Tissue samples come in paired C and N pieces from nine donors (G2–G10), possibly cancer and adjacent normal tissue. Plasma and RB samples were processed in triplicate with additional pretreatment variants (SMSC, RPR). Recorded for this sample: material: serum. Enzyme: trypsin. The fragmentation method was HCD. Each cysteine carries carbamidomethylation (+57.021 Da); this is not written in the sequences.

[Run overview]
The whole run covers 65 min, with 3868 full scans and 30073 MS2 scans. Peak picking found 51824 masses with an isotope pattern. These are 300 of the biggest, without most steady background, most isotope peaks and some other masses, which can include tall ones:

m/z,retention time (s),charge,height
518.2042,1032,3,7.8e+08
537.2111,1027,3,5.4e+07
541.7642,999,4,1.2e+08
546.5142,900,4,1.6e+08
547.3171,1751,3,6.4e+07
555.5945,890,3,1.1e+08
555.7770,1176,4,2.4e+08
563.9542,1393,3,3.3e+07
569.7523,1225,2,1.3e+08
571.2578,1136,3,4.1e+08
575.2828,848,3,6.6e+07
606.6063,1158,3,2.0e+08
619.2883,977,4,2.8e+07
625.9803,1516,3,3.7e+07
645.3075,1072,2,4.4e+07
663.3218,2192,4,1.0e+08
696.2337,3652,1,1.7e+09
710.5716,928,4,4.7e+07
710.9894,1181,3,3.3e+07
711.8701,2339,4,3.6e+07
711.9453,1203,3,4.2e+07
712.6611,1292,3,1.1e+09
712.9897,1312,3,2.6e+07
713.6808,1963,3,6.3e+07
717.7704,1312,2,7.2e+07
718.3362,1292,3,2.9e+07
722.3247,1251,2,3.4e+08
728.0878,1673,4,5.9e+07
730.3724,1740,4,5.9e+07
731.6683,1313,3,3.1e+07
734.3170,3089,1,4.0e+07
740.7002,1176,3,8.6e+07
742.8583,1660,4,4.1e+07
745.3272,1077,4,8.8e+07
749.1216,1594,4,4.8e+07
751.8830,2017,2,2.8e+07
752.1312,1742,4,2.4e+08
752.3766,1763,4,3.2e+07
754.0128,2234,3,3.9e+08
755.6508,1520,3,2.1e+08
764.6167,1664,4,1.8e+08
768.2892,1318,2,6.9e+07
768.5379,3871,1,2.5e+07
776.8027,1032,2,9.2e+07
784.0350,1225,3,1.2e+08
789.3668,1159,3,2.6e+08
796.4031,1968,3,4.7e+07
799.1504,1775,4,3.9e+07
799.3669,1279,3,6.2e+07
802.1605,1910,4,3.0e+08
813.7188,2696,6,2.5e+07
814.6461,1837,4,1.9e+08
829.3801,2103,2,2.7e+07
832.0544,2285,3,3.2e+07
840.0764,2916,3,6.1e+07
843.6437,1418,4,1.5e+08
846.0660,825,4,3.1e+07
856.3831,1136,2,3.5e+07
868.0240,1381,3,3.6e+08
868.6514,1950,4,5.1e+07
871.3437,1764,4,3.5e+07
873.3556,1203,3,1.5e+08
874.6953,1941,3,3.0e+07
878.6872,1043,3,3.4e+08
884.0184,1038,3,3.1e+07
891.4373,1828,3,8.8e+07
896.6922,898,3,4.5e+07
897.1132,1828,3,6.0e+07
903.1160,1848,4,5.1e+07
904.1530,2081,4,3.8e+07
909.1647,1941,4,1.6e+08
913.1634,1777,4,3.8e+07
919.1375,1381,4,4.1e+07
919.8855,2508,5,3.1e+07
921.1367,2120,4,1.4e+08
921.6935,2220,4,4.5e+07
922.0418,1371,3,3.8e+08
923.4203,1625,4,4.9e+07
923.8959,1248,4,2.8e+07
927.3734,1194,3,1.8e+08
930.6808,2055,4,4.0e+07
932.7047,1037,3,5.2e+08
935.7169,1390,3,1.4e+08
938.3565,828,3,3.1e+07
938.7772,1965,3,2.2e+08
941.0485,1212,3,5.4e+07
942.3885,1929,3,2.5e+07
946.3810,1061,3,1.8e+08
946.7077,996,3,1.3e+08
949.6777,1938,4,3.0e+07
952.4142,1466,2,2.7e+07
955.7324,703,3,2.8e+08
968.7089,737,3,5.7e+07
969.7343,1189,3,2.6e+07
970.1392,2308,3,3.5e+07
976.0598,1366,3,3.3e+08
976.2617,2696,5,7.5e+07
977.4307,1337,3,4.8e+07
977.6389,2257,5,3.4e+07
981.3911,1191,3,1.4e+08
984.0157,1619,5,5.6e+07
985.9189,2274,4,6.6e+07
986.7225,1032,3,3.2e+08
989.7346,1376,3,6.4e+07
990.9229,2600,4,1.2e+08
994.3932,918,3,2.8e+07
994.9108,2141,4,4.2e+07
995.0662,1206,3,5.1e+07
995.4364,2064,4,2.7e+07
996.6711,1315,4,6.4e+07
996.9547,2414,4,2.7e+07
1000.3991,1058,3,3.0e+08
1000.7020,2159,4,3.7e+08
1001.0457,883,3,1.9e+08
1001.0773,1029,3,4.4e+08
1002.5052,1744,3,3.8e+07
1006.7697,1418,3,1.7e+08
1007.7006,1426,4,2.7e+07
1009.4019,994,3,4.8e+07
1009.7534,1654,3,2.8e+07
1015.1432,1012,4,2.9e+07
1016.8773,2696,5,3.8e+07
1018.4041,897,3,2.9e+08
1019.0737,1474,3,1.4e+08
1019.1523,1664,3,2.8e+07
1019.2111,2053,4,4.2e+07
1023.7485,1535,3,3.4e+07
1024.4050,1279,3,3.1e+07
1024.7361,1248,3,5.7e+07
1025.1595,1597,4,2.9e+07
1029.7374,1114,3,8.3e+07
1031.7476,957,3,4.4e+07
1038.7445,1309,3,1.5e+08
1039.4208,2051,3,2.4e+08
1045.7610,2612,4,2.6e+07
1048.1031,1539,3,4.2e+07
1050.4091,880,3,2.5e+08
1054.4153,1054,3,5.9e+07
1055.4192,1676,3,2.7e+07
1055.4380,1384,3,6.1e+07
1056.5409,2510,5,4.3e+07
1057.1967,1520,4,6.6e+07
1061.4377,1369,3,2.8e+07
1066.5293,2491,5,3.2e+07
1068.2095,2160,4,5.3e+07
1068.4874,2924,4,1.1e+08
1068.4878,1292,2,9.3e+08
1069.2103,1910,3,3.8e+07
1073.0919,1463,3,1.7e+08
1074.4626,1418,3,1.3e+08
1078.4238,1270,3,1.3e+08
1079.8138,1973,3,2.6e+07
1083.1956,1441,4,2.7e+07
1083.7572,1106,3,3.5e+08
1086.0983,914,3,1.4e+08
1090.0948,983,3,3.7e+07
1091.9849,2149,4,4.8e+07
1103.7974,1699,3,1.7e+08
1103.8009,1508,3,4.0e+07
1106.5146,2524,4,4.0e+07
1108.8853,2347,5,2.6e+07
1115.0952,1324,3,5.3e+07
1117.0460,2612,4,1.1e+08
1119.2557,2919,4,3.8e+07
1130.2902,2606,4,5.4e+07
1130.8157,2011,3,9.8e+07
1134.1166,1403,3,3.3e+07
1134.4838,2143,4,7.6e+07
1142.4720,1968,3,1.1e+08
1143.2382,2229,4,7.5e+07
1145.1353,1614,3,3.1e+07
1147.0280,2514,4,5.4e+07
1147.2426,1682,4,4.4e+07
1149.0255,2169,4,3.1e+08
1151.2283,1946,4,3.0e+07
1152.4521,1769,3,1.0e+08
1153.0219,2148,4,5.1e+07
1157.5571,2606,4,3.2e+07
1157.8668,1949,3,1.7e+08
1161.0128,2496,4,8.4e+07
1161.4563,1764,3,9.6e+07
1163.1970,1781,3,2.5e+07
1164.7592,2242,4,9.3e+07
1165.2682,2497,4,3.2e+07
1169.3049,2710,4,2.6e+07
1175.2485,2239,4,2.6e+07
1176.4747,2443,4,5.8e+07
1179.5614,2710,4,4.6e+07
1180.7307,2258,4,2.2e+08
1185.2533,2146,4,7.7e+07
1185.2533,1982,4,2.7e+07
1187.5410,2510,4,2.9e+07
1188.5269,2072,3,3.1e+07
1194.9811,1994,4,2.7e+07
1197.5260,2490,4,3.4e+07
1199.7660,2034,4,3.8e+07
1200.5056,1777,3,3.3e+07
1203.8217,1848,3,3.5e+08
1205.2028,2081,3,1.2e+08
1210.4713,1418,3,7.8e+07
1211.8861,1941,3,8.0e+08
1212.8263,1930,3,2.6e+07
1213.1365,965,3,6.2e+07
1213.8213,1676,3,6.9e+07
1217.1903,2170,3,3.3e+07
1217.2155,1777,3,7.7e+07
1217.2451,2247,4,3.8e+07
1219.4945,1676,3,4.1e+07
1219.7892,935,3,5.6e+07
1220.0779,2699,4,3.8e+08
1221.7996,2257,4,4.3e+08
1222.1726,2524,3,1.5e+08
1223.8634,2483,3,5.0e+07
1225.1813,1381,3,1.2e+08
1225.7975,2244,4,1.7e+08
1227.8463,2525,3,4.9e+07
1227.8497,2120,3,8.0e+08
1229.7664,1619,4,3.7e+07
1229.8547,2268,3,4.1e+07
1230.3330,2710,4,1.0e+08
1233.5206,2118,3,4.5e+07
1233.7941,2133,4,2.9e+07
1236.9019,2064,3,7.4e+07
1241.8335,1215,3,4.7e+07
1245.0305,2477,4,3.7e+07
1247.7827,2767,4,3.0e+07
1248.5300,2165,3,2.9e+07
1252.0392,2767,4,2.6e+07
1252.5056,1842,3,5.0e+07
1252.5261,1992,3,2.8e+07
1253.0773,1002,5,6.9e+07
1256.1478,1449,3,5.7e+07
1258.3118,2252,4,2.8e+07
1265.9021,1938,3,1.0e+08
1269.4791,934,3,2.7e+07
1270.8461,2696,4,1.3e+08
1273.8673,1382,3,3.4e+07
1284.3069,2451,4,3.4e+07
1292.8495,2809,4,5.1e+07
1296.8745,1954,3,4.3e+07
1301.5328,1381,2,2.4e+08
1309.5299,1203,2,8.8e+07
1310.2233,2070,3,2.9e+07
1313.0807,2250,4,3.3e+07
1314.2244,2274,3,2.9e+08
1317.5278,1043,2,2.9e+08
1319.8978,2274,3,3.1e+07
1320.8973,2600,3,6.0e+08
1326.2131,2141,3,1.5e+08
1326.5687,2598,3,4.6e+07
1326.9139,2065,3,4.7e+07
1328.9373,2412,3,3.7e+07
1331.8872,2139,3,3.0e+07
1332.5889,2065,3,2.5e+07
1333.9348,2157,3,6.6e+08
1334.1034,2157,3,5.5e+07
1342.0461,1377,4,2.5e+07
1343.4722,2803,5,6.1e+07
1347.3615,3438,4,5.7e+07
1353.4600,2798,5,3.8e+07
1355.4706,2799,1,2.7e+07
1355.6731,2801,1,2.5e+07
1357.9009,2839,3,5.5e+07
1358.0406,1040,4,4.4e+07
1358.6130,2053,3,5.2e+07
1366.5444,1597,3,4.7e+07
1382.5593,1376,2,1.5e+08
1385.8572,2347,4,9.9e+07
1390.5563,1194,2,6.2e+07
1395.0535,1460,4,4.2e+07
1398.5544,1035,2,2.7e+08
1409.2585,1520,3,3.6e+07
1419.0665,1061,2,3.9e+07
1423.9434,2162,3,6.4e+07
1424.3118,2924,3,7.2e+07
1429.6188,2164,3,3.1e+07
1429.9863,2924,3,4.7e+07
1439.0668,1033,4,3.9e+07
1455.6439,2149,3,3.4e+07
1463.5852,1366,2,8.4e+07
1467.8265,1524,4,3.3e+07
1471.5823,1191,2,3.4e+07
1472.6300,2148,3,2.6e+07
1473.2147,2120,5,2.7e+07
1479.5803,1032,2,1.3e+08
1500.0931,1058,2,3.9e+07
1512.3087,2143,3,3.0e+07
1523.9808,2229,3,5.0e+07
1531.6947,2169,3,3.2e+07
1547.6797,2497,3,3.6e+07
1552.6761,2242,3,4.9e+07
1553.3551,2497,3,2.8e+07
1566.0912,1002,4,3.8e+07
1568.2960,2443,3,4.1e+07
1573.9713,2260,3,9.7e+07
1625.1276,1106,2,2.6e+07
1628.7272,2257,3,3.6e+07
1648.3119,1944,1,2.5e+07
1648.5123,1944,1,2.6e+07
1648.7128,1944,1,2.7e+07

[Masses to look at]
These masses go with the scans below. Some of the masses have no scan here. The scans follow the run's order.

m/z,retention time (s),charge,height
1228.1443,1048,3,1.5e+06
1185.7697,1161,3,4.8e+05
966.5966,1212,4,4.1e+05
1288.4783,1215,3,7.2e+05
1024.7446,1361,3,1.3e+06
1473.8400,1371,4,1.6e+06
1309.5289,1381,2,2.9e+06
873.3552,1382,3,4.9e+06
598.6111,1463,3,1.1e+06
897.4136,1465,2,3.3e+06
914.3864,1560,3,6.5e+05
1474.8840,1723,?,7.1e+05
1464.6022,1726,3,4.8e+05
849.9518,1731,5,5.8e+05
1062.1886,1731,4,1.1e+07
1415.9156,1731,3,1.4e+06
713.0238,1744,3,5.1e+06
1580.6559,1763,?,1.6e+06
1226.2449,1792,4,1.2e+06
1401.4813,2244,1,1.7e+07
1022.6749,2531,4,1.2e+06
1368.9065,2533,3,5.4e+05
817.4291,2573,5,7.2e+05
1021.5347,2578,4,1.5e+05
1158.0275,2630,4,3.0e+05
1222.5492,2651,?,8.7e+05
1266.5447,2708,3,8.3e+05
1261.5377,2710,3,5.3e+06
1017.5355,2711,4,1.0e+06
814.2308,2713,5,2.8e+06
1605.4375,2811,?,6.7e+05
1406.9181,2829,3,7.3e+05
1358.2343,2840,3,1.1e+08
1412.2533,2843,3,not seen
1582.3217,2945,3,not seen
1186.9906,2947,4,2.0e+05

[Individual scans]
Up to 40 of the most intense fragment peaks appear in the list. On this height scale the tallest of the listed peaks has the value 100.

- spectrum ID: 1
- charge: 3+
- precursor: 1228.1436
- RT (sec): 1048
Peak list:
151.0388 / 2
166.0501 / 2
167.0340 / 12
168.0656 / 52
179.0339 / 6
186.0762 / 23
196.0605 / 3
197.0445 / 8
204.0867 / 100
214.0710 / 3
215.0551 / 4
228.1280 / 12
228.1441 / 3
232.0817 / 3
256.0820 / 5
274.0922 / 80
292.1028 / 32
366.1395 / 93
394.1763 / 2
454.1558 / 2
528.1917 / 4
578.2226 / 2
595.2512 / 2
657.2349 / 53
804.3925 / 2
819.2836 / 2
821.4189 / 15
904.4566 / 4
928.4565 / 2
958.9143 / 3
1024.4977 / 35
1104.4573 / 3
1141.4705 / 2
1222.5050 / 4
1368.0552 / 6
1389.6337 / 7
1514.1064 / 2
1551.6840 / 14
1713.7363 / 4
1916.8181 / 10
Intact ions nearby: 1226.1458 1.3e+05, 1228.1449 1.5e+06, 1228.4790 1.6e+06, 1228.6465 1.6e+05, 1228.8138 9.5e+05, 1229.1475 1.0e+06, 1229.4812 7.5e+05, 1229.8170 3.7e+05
Fragment ions: {"y3": 394.1763, "y5": 595.2512, "y5-NH3": 578.2226, "HexNAc-2H2O": 168.0656, "HexNAc-H2O": 186.0762, "HexNAc": 204.0867, "NeuAc-H2O": 274.0922, "NeuAc": 292.1028, "HexHexNAc": 366.1395, "Hex2HexNAc": 528.1917, "HexHexNAcNeuAc": 657.2349, "Y0": 821.4189, "Y1": 1024.4977, "Y3": 1389.6337, "Y4": 1551.6840, "Y5": 1713.7363}
Putative IDs: {"LISN(+2861.00)CSK": 0.90}

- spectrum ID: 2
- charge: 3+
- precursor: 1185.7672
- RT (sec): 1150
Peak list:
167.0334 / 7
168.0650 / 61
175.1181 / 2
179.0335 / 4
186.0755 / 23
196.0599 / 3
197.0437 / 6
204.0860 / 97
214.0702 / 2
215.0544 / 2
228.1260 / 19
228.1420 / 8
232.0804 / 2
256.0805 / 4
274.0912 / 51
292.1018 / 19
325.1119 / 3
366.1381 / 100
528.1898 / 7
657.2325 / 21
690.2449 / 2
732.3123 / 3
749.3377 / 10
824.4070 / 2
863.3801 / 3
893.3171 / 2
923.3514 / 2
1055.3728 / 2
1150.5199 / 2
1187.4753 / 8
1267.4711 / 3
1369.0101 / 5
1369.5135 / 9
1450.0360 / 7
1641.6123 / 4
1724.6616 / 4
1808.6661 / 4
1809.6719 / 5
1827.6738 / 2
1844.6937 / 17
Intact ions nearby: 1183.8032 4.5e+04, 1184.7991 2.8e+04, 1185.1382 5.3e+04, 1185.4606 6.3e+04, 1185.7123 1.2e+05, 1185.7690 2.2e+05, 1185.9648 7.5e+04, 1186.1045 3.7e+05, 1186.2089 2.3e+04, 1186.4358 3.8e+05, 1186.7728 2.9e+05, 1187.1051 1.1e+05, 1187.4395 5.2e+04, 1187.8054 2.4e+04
Fragment ions: {"y1": 175.1181, "y6": 749.3377, "y7": 863.3801, "y6-NH3": 732.3123, "HexNAc-2H2O": 168.0650, "HexNAc-H2O": 186.0755, "HexNAc": 204.0860, "NeuAc-H2O": 274.0912, "NeuAc": 292.1018, "HexHexNAc": 366.1381, "Hex2HexNAc": 528.1898, "HexHexNAcNeuAc": 657.2325, "Y5^2": 1267.4711, "Y0": 1641.6123, "Y1": 1844.6937}
Putative IDs: {"N(+1913.68)CCNTENPPGCYR": 0.90}

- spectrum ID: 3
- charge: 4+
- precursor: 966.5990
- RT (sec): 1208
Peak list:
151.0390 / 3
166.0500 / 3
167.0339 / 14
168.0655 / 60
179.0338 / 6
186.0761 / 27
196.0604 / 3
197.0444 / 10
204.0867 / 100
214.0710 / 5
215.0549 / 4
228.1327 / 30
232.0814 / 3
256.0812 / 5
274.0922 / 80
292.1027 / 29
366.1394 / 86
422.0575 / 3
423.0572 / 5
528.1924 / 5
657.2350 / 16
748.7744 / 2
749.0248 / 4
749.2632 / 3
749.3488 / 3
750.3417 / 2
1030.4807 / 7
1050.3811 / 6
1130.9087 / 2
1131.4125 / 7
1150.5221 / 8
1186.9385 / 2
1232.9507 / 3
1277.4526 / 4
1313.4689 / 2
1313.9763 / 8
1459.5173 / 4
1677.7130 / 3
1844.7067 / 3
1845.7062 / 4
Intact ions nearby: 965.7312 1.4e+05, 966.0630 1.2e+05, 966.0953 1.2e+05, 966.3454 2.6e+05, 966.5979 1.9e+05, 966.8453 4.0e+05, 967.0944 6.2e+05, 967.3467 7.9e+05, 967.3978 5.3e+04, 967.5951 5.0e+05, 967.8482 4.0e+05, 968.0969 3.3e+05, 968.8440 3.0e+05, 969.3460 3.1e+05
Fragment ions: none made
Putative IDs: unidentified

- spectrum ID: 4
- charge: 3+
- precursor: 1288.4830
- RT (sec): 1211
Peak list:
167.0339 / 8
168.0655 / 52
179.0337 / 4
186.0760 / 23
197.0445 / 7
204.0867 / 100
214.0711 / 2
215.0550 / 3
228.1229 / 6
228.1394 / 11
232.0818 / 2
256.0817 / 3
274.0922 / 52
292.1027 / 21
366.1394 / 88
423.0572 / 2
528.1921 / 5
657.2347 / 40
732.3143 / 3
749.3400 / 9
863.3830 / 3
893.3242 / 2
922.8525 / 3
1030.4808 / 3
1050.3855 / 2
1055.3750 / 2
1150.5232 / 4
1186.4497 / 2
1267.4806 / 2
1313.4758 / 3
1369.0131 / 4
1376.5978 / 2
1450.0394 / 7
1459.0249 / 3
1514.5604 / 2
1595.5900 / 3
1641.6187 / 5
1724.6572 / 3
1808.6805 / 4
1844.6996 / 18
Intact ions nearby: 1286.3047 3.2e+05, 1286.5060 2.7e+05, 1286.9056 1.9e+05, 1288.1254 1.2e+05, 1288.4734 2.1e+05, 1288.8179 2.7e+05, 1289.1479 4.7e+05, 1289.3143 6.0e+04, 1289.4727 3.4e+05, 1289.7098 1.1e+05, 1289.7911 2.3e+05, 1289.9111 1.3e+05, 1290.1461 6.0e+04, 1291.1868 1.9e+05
Fragment ions: none made
Putative IDs: no peptide assigned

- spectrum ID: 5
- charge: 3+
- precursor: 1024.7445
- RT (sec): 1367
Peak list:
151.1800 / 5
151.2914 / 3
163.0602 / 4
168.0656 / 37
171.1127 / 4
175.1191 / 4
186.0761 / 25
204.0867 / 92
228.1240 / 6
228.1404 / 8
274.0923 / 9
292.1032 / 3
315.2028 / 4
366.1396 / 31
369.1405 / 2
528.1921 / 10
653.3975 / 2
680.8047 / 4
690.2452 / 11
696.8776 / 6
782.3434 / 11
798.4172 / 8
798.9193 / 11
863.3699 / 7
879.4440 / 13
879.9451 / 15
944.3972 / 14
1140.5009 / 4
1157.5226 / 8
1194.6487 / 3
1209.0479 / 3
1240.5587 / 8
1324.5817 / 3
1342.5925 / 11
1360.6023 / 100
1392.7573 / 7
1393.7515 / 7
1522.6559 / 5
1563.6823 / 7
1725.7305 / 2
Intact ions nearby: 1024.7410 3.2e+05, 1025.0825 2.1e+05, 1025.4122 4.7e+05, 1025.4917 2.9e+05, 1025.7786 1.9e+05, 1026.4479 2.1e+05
Fragment ions: none made
Putative IDs: no confident match

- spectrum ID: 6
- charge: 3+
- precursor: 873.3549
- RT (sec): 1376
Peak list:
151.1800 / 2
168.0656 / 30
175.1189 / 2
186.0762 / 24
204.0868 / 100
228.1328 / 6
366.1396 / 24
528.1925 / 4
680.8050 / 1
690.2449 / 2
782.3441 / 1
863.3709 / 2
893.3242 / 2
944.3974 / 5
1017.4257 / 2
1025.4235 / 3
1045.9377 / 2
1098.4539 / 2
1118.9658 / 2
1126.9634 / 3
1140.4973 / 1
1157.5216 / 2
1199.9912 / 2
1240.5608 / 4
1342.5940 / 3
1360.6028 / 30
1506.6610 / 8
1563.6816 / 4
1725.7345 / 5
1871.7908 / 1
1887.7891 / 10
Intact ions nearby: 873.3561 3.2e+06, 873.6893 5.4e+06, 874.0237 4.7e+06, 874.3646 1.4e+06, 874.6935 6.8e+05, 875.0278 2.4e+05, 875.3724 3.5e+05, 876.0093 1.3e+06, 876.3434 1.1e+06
Fragment ions: none made
Putative IDs: no peptide assigned

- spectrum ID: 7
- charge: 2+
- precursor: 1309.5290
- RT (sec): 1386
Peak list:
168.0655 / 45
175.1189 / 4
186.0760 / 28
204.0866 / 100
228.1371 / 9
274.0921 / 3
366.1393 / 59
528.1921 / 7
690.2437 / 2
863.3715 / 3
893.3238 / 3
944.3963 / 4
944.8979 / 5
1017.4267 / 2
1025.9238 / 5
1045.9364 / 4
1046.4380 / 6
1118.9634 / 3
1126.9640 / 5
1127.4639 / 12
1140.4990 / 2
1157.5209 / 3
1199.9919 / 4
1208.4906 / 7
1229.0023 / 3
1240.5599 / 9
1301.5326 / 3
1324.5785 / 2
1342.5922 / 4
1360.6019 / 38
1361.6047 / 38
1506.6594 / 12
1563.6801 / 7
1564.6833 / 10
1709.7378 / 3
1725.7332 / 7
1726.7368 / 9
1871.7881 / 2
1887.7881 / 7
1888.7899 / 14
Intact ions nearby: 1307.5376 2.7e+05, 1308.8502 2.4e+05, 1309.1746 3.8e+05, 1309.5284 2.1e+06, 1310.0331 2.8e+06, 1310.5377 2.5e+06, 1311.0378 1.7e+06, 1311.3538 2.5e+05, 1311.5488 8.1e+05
Fragment ions: none made
Putative IDs: unidentified

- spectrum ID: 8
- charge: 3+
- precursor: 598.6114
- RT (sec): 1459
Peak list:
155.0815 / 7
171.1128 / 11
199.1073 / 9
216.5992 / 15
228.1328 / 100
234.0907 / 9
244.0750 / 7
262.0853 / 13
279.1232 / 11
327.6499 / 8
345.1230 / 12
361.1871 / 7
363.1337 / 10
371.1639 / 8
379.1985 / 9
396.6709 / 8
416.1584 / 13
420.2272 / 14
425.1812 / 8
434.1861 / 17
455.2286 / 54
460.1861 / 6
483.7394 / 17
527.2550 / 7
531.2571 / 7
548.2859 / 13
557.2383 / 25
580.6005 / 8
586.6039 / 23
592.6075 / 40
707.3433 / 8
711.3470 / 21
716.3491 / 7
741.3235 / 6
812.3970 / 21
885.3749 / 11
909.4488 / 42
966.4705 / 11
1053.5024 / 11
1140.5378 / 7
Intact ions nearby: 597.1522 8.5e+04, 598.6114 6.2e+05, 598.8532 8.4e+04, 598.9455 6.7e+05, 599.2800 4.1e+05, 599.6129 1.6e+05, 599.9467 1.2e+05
Fragment ions: {"y3": 420.2272, "y4": 548.2859, "y5": 711.3470, "y6": 812.3970, "y7": 909.4488, "y7^2": 455.2286, "y8": 966.4705, "y8^2": 483.7394, "y9": 1053.5024, "y9^2": 527.2550, "y10": 1140.5378, "y13^2": 716.3491, "b2": 262.0853, "b3": 363.1337, "b4": 460.1861, "b5": 557.2383, "b7": 741.3235, "b9": 885.3749, "y4-NH3": 531.2571, "y13-H2O^2": 707.3433, "b2-H2O": 244.0750, "b3-H2O": 345.1230, "a2": 234.0907, "precursor-H2O^3": 592.6075, "int GP": 155.0815, "int TP-CO": 171.1128, "int TP": 199.1073, "int PPPS": 379.1985}
Putative IDs: {"CTTPPPSSGPTYQCLK": 0.99}

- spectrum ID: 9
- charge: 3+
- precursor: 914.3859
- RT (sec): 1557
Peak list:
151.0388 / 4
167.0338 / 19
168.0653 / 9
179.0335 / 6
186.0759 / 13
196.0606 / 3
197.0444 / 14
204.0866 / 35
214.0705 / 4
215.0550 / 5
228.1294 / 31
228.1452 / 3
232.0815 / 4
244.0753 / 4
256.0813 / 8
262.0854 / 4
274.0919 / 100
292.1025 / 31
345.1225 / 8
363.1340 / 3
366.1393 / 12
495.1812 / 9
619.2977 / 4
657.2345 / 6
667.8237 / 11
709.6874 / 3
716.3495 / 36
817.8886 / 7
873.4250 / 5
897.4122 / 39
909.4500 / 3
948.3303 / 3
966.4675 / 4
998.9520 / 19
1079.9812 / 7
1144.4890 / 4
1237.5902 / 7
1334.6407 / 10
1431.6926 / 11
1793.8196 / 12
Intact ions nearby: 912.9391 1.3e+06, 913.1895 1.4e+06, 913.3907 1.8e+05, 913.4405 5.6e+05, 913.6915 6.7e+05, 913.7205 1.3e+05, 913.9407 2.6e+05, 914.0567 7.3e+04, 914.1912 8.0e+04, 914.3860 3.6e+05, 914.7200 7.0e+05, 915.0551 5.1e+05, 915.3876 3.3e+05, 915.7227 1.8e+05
Fragment ions: {"y7": 909.4500, "y8": 966.4675, "y11": 1237.5902, "y11^2": 619.2977, "y12": 1334.6407, "y12^2": 667.8237, "y13": 1431.6926, "y13^2": 716.3495, "b2": 262.0854, "b3": 363.1340, "b2-H2O": 244.0753, "b3-H2O": 345.1225, "HexNAc-2H2O": 168.0653, "HexNAc-H2O": 186.0759, "HexNAc": 204.0866, "NeuAc-H2O": 274.0919, "NeuAc": 292.1025, "HexHexNAc": 366.1393, "HexHexNAcNeuAc": 657.2345, "Y0^2": 897.4122, "Y1^2": 998.9520, "Y0": 1793.8196}
Putative IDs: {"CTTPPPSSGPTYQCLK, carrying O-linked sugar of composition HexNAc1Hex1NeuAc2 (+947.323 Da) at an undetermined site": 0.90}

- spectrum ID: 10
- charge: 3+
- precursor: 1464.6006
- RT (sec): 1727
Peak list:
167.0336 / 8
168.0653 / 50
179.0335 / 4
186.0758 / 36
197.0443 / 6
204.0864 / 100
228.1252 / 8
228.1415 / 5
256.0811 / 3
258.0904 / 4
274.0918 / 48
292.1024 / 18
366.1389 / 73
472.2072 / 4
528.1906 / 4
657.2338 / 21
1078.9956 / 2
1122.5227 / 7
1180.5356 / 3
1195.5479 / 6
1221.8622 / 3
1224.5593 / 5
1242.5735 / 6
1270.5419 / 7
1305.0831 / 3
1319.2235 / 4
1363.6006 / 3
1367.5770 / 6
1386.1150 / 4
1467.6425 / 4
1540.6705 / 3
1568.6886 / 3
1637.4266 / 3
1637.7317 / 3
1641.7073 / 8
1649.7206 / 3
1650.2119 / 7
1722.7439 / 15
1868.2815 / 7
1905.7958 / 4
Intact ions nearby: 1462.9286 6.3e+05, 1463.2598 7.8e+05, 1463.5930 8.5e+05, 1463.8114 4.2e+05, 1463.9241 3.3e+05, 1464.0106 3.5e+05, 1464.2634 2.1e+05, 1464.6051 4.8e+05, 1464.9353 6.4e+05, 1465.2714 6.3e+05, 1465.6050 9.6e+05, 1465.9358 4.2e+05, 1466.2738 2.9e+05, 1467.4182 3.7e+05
Fragment ions: none made
Putative IDs: no peptide assigned

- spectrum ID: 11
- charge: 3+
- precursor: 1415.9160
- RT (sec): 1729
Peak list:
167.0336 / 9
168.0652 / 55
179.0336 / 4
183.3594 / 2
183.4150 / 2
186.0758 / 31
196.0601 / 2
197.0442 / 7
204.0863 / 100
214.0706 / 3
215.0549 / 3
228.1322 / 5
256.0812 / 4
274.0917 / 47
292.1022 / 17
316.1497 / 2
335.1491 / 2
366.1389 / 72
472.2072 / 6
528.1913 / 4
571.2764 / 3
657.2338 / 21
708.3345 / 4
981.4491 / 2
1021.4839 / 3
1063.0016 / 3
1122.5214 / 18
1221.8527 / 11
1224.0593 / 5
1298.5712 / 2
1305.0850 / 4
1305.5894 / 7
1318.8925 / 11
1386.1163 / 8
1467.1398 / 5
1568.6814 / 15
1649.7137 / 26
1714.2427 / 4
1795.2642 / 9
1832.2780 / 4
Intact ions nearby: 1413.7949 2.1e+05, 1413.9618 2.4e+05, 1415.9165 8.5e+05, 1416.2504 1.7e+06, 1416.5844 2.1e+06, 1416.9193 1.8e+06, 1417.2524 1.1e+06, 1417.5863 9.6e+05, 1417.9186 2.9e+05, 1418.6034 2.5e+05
Fragment ions: {"y2": 335.1491, "y3": 472.2072, "y4": 571.2764, "y5": 708.3345, "y7": 981.4491, "y10": 1298.5712, "b3": 316.1497, "HexNAc-2H2O": 168.0652, "HexNAc-H2O": 186.0758, "HexNAc": 204.0863, "NeuAc-H2O": 274.0917, "NeuAc": 292.1022, "HexHexNAc": 366.1389, "Hex2HexNAc": 528.1913, "HexHexNAcNeuAc": 657.2338, "Y1^2": 1122.5214, "Y2^2": 1224.0593, "Y3^2": 1305.0850, "Y4^2": 1386.1163, "Y5^2": 1467.1398, "int IN": 228.1322, "Y3^2 M+1": 1305.5894}
Putative IDs: {"LSDLSIN(+2204.77)STECLHVHCR": 0.90}

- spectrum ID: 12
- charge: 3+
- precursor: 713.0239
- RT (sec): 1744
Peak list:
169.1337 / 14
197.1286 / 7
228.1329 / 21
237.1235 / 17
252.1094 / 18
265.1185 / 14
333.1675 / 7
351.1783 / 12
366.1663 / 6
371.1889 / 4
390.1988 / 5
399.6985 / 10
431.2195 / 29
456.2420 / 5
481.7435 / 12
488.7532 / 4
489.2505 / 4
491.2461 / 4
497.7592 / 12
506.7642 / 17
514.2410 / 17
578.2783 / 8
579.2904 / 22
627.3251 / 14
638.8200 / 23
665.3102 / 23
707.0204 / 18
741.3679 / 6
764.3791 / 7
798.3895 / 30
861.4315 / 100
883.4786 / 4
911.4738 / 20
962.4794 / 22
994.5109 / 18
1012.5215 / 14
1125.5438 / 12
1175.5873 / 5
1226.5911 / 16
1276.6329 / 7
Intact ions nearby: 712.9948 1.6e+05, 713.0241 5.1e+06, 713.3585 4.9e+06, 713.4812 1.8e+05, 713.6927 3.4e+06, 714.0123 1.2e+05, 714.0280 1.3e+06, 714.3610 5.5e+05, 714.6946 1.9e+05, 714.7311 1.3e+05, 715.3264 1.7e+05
Fragment ions: {"y3": 390.1988, "y4": 491.2461, "y5": 578.2783, "y6": 665.3102, "y7": 764.3791, "y8": 861.4315, "y8^2": 431.2195, "y9": 962.4794, "y9^2": 481.7435, "y10": 1125.5438, "y11": 1226.5911, "b2": 252.1094, "b3": 351.1783, "b4": 514.2410, "b5": 627.3251, "b6": 741.3679, "b6^2": 371.1889, "b7": 798.3895, "b7^2": 399.6985, "b8": 911.4738, "b8^2": 456.2420, "b9": 1012.5215, "b9^2": 506.7642, "b10": 1175.5873, "b11": 1276.6329, "b11^2": 638.8200, "y4-H2O^2": 237.1235, "b3-H2O": 333.1675, "b9-H2O": 994.5109, "b9-H2O^2": 497.7592, "b10-H2O^2": 579.2904, "a8": 883.4786, "precursor-H2O^3": 707.0204, "int PV-CO": 169.1337, "int PV": 197.1286, "int IN": 228.1329, "int TY": 265.1185, "int TYT": 366.1663}
Putative IDs: {"HNVYINGITYTPVSSTNEK": 0.99}

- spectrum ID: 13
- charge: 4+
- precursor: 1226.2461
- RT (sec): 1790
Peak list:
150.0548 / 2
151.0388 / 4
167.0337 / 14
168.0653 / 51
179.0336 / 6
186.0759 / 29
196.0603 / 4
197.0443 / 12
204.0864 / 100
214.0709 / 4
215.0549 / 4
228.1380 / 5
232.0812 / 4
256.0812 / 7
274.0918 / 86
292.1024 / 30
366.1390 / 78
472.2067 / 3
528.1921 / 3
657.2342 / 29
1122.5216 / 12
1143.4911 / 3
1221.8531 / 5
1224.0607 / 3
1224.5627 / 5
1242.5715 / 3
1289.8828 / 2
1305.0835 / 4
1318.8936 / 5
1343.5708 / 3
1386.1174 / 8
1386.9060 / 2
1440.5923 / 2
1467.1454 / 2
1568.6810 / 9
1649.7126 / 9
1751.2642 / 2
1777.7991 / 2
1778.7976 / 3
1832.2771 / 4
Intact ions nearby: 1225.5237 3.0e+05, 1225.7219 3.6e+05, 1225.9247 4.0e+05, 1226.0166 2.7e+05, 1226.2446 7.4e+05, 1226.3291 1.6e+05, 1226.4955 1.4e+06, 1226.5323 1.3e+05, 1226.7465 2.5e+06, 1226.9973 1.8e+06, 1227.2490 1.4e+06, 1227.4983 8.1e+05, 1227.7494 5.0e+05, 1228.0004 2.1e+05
Fragment ions: none made
Putative IDs: not identified

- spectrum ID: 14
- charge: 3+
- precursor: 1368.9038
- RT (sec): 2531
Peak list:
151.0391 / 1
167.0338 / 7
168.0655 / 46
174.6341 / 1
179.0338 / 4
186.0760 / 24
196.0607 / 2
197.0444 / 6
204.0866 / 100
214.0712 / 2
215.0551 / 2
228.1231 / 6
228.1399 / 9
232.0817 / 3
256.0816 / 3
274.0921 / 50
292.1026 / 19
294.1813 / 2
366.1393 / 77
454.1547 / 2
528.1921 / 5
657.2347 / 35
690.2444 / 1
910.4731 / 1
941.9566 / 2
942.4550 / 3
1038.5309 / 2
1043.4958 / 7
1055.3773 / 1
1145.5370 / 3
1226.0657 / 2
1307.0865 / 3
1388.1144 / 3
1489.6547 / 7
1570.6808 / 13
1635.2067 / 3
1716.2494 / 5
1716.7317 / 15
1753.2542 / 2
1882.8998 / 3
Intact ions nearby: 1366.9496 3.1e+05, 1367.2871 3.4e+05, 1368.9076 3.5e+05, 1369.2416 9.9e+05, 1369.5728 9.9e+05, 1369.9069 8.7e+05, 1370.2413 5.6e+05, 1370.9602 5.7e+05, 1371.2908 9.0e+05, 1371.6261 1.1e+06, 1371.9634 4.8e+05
Fragment ions: {"y2": 294.1813, "y7": 910.4731, "y8": 1038.5309, "HexNAc-2H2O": 168.0655, "HexNAc-H2O": 186.0760, "HexNAc": 204.0866, "NeuAc-H2O": 274.0921, "NeuAc": 292.1026, "HexHexNAc": 366.1393, "Hex2HexNAc": 528.1921, "HexHexNAcNeuAc": 657.2347, "Y0^2": 941.9566, "Y1^2": 1043.4958, "Y3^2": 1226.0657, "Y4^2": 1307.0865, "Y5^2": 1388.1144, "Y0": 1882.8998, "Y0^2 M+1": 942.4550}
Putative IDs: {"LGACNDTLQQLM(+15.99)EVFK carrying about 2222 Da of N-glycan of unsettled composition": 0.90}

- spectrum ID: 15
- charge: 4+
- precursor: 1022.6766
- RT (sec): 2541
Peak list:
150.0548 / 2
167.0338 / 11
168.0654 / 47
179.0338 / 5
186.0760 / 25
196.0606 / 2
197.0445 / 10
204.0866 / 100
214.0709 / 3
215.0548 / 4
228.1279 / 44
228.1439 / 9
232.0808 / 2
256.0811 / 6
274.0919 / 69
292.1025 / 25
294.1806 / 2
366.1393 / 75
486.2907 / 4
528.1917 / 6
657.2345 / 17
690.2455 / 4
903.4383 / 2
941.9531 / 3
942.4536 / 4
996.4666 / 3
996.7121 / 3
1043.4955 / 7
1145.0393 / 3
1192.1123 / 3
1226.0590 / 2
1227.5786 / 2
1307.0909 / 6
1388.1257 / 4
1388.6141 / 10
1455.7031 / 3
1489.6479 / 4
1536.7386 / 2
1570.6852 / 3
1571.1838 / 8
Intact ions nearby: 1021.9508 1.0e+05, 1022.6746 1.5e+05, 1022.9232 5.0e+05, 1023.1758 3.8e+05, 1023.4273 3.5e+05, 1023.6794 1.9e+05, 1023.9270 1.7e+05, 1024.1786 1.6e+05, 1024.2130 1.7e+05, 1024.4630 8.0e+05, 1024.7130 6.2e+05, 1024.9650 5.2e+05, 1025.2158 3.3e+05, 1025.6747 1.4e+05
Fragment ions: none made
Putative IDs: unknown

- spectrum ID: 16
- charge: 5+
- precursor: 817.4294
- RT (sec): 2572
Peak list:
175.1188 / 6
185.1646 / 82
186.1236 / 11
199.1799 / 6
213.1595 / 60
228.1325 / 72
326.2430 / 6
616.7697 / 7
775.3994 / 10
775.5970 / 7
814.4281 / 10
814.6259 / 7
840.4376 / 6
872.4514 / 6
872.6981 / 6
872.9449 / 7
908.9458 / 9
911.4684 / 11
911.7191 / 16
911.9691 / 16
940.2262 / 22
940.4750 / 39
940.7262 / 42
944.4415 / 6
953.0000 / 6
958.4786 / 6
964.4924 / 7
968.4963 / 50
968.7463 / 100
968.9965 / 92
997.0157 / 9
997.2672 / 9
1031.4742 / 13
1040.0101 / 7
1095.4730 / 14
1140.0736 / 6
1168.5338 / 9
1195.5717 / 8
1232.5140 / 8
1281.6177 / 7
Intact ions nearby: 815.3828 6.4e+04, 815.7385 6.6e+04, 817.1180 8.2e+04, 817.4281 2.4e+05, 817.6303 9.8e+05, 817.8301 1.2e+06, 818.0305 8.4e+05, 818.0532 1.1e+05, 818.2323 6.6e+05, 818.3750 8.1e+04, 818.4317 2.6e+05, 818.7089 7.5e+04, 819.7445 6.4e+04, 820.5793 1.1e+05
Fragment ions: {"y1": 175.1188, "y10": 1095.4730, "y11^2": 616.7697, "y17^2": 908.9458, "y18^2": 958.4786, "y19^2": 1040.0101, "y21^2": 1140.0736, "b2": 213.1595, "b3": 326.2430, "y9-CH4SO": 944.4415, "y10-CH4SO": 1031.4742, "y11-CH4SO": 1168.5338, "y12-CH4SO": 1281.6177, "a2": 185.1646}
Putative IDs: {"VLLDGVQNPRAEDLVGKSLYVSATVILHSGSDM(+15.99)VQAER": 0.60, "another sequence or form": 0.40}

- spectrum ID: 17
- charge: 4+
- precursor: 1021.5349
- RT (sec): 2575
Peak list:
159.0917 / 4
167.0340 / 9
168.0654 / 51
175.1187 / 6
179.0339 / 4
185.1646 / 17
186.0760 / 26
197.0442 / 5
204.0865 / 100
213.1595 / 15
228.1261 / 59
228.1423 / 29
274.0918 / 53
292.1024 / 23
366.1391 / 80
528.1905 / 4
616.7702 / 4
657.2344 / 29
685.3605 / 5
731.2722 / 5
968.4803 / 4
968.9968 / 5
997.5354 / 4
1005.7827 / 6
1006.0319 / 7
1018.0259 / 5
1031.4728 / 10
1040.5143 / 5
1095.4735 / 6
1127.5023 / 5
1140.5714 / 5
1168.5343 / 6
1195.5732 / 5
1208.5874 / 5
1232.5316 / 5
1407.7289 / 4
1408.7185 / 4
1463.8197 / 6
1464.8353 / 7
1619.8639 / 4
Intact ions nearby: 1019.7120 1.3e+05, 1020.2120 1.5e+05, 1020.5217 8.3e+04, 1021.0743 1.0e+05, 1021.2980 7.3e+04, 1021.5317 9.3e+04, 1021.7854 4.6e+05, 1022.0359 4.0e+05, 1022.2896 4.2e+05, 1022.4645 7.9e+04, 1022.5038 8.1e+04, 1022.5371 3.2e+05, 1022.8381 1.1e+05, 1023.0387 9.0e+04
Fragment ions: {"y1": 175.1187, "y10": 1095.4735, "y11": 1232.5316, "y11^2": 616.7702, "b2": 213.1595, "b13": 1407.7289, "b15": 1619.8639, "y6-CH4SO": 685.3605, "y10-CH4SO": 1031.4728, "y11-CH4SO": 1168.5343, "a2": 185.1646}
Putative IDs: {"VLLDGVQNPRAEDLVGKSLYVSATVILHSGSDM(+15.99)VQAER": 0.60, "another sequence or form": 0.40}

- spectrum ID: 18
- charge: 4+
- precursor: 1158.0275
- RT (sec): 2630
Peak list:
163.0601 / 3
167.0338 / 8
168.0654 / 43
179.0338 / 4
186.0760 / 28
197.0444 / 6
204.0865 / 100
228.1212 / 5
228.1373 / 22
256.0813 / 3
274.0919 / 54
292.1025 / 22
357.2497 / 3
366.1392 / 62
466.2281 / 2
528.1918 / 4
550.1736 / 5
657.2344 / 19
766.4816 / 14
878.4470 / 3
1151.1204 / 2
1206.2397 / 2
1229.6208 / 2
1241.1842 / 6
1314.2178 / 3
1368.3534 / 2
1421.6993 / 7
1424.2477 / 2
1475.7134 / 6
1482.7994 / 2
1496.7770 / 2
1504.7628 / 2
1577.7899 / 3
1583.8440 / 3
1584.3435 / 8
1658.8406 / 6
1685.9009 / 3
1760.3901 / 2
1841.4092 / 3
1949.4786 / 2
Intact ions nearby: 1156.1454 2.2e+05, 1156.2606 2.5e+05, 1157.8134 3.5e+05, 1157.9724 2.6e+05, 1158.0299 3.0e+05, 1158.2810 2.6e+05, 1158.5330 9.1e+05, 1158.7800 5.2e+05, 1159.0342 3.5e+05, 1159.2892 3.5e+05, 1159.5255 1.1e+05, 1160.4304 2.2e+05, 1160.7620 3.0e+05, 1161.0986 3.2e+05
Fragment ions: none made
Putative IDs: not identified

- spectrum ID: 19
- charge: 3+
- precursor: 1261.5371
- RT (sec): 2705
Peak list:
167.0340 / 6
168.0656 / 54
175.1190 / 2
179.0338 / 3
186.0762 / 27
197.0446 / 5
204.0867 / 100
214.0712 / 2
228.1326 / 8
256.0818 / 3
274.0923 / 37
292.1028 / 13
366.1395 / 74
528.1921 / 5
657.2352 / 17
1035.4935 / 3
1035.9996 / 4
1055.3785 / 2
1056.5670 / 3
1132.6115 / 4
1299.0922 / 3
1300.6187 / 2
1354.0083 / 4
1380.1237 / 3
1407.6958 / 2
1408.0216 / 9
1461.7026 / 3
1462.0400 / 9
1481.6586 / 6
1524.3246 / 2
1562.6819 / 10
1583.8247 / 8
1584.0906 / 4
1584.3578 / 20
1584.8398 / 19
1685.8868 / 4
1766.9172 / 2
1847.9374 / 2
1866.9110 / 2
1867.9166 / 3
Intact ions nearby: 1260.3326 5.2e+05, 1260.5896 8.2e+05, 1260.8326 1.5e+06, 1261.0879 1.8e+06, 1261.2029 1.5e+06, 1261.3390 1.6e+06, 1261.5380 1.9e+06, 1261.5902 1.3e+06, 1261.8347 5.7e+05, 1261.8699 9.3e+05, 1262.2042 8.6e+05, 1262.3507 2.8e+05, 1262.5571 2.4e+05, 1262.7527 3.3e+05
Fragment ions: none made
Putative IDs: unidentified

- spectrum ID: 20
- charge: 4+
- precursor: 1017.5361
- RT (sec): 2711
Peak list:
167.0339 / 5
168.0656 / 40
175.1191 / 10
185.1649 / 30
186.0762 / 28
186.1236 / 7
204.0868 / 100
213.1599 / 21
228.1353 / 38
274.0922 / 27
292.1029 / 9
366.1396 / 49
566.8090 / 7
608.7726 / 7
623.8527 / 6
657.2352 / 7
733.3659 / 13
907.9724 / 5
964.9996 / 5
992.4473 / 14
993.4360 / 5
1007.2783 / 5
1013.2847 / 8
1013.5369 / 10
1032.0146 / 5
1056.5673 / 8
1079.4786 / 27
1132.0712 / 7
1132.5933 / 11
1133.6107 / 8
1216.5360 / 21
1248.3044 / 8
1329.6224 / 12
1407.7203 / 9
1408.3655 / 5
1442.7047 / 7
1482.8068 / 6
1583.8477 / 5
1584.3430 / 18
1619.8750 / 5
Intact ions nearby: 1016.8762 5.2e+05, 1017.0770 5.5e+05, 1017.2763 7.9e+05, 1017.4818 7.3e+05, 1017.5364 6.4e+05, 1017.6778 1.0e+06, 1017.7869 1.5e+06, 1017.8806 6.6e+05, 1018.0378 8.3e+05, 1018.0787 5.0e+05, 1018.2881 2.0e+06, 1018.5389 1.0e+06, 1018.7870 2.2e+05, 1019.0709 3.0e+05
Fragment ions: {"y1": 175.1191, "y6": 733.3659, "y9": 992.4473, "y10": 1079.4786, "y11": 1216.5360, "y11^2": 608.7726, "y12": 1329.6224, "y13": 1442.7047, "y19^2": 1032.0146, "y21^2": 1132.0712, "b2": 213.1599, "b13": 1407.7203, "b15": 1619.8750, "a2": 185.1649, "precursor-NH3^4": 1013.2847, "precursor-NH3^4 M+1": 1013.5369}
Putative IDs: {"VLLDGVQNPRAEDLVGKSLYVSATVILHSGSDMVQAER": 0.90}

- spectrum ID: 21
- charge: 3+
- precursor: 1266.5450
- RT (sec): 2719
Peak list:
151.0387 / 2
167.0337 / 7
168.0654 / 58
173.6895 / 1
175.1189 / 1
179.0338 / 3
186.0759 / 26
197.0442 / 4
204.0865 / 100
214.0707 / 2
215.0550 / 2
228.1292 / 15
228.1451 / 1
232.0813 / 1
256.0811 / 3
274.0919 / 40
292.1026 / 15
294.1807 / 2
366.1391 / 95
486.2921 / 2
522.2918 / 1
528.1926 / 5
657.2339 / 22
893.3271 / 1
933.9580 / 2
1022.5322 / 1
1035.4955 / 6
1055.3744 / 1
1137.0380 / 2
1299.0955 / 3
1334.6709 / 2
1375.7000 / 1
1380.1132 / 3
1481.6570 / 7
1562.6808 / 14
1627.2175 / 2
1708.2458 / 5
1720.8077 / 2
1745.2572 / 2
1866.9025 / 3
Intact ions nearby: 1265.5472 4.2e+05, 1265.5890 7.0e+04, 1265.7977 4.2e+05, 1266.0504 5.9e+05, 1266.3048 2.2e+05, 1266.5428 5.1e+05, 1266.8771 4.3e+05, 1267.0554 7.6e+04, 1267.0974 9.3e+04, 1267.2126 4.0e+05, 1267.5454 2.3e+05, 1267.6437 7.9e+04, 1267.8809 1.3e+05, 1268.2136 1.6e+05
Fragment ions: {"y2": 294.1807, "y4": 522.2918, "y8": 1022.5322, "b15": 1720.8077, "y11-NH3": 1334.6709, "HexNAc-2H2O": 168.0654, "HexNAc-H2O": 186.0759, "HexNAc": 204.0865, "HexHexNAc": 366.1391, "Hex2HexNAc": 528.1926, "Y0^2": 933.9580, "Y1^2": 1035.4955, "Y2^2": 1137.0380, "Y4^2": 1299.0955, "Y5^2": 1380.1132, "Y0": 1866.9025}
Putative IDs: {"LGACNDTLQQLMEVFK carrying about 1931 Da of N-glycan of unsettled composition": 0.90}

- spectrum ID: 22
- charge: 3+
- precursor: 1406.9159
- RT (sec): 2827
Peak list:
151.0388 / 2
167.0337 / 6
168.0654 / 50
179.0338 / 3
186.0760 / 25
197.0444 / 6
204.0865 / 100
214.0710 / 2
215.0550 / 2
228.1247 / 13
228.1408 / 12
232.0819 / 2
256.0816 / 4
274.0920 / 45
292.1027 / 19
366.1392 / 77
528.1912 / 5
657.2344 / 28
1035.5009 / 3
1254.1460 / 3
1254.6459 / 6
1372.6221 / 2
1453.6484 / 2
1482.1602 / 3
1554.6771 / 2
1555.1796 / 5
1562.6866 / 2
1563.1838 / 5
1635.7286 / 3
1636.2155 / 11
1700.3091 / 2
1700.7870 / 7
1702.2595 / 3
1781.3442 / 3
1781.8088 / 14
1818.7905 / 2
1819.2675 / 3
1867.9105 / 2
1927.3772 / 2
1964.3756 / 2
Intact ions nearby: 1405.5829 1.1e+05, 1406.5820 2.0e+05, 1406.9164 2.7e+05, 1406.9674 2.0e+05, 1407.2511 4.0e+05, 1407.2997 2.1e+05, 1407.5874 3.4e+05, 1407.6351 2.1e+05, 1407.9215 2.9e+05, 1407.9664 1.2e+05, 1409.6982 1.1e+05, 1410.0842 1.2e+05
Fragment ions: none made
Putative IDs: unidentified

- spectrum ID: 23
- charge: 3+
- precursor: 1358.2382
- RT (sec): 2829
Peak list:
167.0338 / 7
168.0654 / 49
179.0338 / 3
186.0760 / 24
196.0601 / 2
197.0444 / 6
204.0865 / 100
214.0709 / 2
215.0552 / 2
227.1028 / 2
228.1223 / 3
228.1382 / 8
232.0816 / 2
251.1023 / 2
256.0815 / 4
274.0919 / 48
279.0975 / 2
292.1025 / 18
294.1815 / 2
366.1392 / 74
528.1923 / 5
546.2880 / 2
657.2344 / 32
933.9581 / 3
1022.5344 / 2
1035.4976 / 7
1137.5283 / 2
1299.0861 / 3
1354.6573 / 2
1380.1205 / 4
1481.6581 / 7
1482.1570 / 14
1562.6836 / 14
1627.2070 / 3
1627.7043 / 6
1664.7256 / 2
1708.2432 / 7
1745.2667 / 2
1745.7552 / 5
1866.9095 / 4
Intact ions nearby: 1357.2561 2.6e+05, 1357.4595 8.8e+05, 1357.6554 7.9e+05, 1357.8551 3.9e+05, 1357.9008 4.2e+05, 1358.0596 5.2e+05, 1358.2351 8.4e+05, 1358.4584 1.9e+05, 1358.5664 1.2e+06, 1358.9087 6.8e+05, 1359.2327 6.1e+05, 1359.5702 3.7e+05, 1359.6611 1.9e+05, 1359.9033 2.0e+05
Fragment ions: none made
Putative IDs: no confident match

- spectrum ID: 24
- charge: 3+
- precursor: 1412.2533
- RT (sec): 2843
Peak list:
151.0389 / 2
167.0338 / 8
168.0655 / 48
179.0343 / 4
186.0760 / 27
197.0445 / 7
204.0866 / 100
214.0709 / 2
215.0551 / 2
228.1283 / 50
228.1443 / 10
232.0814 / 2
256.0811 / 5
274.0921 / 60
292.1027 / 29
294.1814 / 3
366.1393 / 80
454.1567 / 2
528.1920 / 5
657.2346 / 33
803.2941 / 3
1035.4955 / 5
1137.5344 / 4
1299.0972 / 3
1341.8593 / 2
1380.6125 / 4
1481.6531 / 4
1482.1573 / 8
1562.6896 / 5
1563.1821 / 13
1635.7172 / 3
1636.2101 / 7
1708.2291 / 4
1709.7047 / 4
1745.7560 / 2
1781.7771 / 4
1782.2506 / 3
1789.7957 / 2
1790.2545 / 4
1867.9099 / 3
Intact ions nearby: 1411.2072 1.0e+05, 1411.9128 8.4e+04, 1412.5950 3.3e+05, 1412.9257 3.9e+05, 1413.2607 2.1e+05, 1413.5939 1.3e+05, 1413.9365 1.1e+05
Fragment ions: none made
Putative IDs: no peptide assigned

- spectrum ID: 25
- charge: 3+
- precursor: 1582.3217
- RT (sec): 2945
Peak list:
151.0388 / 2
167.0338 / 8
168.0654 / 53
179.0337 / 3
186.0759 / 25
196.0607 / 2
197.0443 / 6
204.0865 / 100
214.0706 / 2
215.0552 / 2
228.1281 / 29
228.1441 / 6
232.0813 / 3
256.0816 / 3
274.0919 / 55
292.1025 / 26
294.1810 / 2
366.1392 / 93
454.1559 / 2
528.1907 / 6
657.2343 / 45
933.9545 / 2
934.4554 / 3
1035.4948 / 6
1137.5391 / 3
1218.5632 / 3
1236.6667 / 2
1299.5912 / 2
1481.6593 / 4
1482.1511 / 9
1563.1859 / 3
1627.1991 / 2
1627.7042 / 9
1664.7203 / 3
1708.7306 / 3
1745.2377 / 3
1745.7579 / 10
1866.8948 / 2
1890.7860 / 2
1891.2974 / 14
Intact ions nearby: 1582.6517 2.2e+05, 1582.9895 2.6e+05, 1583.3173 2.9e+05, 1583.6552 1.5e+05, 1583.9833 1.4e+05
Fragment ions: none made
Putative IDs: unidentified

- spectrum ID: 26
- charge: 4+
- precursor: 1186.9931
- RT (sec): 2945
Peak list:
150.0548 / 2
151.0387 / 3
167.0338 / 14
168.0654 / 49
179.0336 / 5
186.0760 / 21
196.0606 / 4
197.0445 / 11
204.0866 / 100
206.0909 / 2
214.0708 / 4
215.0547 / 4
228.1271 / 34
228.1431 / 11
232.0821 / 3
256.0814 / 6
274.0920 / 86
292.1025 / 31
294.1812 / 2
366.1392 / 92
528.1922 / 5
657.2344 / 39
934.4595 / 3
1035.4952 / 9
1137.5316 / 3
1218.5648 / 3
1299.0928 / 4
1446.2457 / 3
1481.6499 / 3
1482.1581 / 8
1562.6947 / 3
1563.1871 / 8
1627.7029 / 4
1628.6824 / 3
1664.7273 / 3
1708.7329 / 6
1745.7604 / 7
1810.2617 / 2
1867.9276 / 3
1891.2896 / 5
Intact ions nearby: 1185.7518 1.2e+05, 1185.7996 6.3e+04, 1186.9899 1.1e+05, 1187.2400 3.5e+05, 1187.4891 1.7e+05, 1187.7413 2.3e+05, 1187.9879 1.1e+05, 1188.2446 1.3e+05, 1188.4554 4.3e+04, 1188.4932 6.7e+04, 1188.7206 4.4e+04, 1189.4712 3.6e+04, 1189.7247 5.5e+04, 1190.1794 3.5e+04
Fragment ions: none made
Putative IDs: no confident match

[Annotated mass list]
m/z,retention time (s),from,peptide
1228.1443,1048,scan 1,LISN(+2861.00)CSK
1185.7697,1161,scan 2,N(+1913.68)CCNTENPPGCYR
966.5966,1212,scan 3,not assigned
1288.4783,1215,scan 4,not assigned
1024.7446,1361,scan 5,not assigned
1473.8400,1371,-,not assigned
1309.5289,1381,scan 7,not assigned
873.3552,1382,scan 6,not assigned
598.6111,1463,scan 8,CTTPPPSSGPTYQCLK
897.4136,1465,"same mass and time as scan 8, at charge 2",CTTPPPSSGPTYQCLK
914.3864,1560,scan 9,CTTPPPSSGPTYQCLK with O-linked sugar of composition HexNAc1Hex1NeuAc2 (+947.323 Da); the site is not settled
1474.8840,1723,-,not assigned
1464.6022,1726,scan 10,not assigned
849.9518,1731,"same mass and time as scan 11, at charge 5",LSDLSIN(+2204.77)STECLHVHCR
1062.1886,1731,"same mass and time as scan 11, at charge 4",LSDLSIN(+2204.77)STECLHVHCR
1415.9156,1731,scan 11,LSDLSIN(+2204.77)STECLHVHCR
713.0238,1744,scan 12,HNVYINGITYTPVSSTNEK
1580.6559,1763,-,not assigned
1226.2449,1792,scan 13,not assigned
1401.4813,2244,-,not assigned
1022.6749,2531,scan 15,not assigned
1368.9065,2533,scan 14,"LGACNDTLQQLM(+15.99)EVFK, glycosylated (about 2222 Da of glycan, composition uncertain)"
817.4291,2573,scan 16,VLLDGVQNPRAEDLVGKSLYVSATVILHSGSDM(+15.99)VQAER (uncertain)
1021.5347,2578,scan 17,VLLDGVQNPRAEDLVGKSLYVSATVILHSGSDM(+15.99)VQAER (uncertain)
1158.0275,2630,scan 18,not assigned
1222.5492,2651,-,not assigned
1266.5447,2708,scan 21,LGACNDTLQQLMEVFK carrying about 1931 Da of N-glycan of unsettled composition
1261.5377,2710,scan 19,not assigned
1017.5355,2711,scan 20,VLLDGVQNPRAEDLVGKSLYVSATVILHSGSDMVQAER
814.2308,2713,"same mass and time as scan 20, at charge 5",VLLDGVQNPRAEDLVGKSLYVSATVILHSGSDMVQAER
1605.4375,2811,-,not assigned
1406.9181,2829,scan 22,not assigned
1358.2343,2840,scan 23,not assigned
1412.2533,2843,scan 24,not assigned
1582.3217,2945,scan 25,not assigned
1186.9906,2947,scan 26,not assigned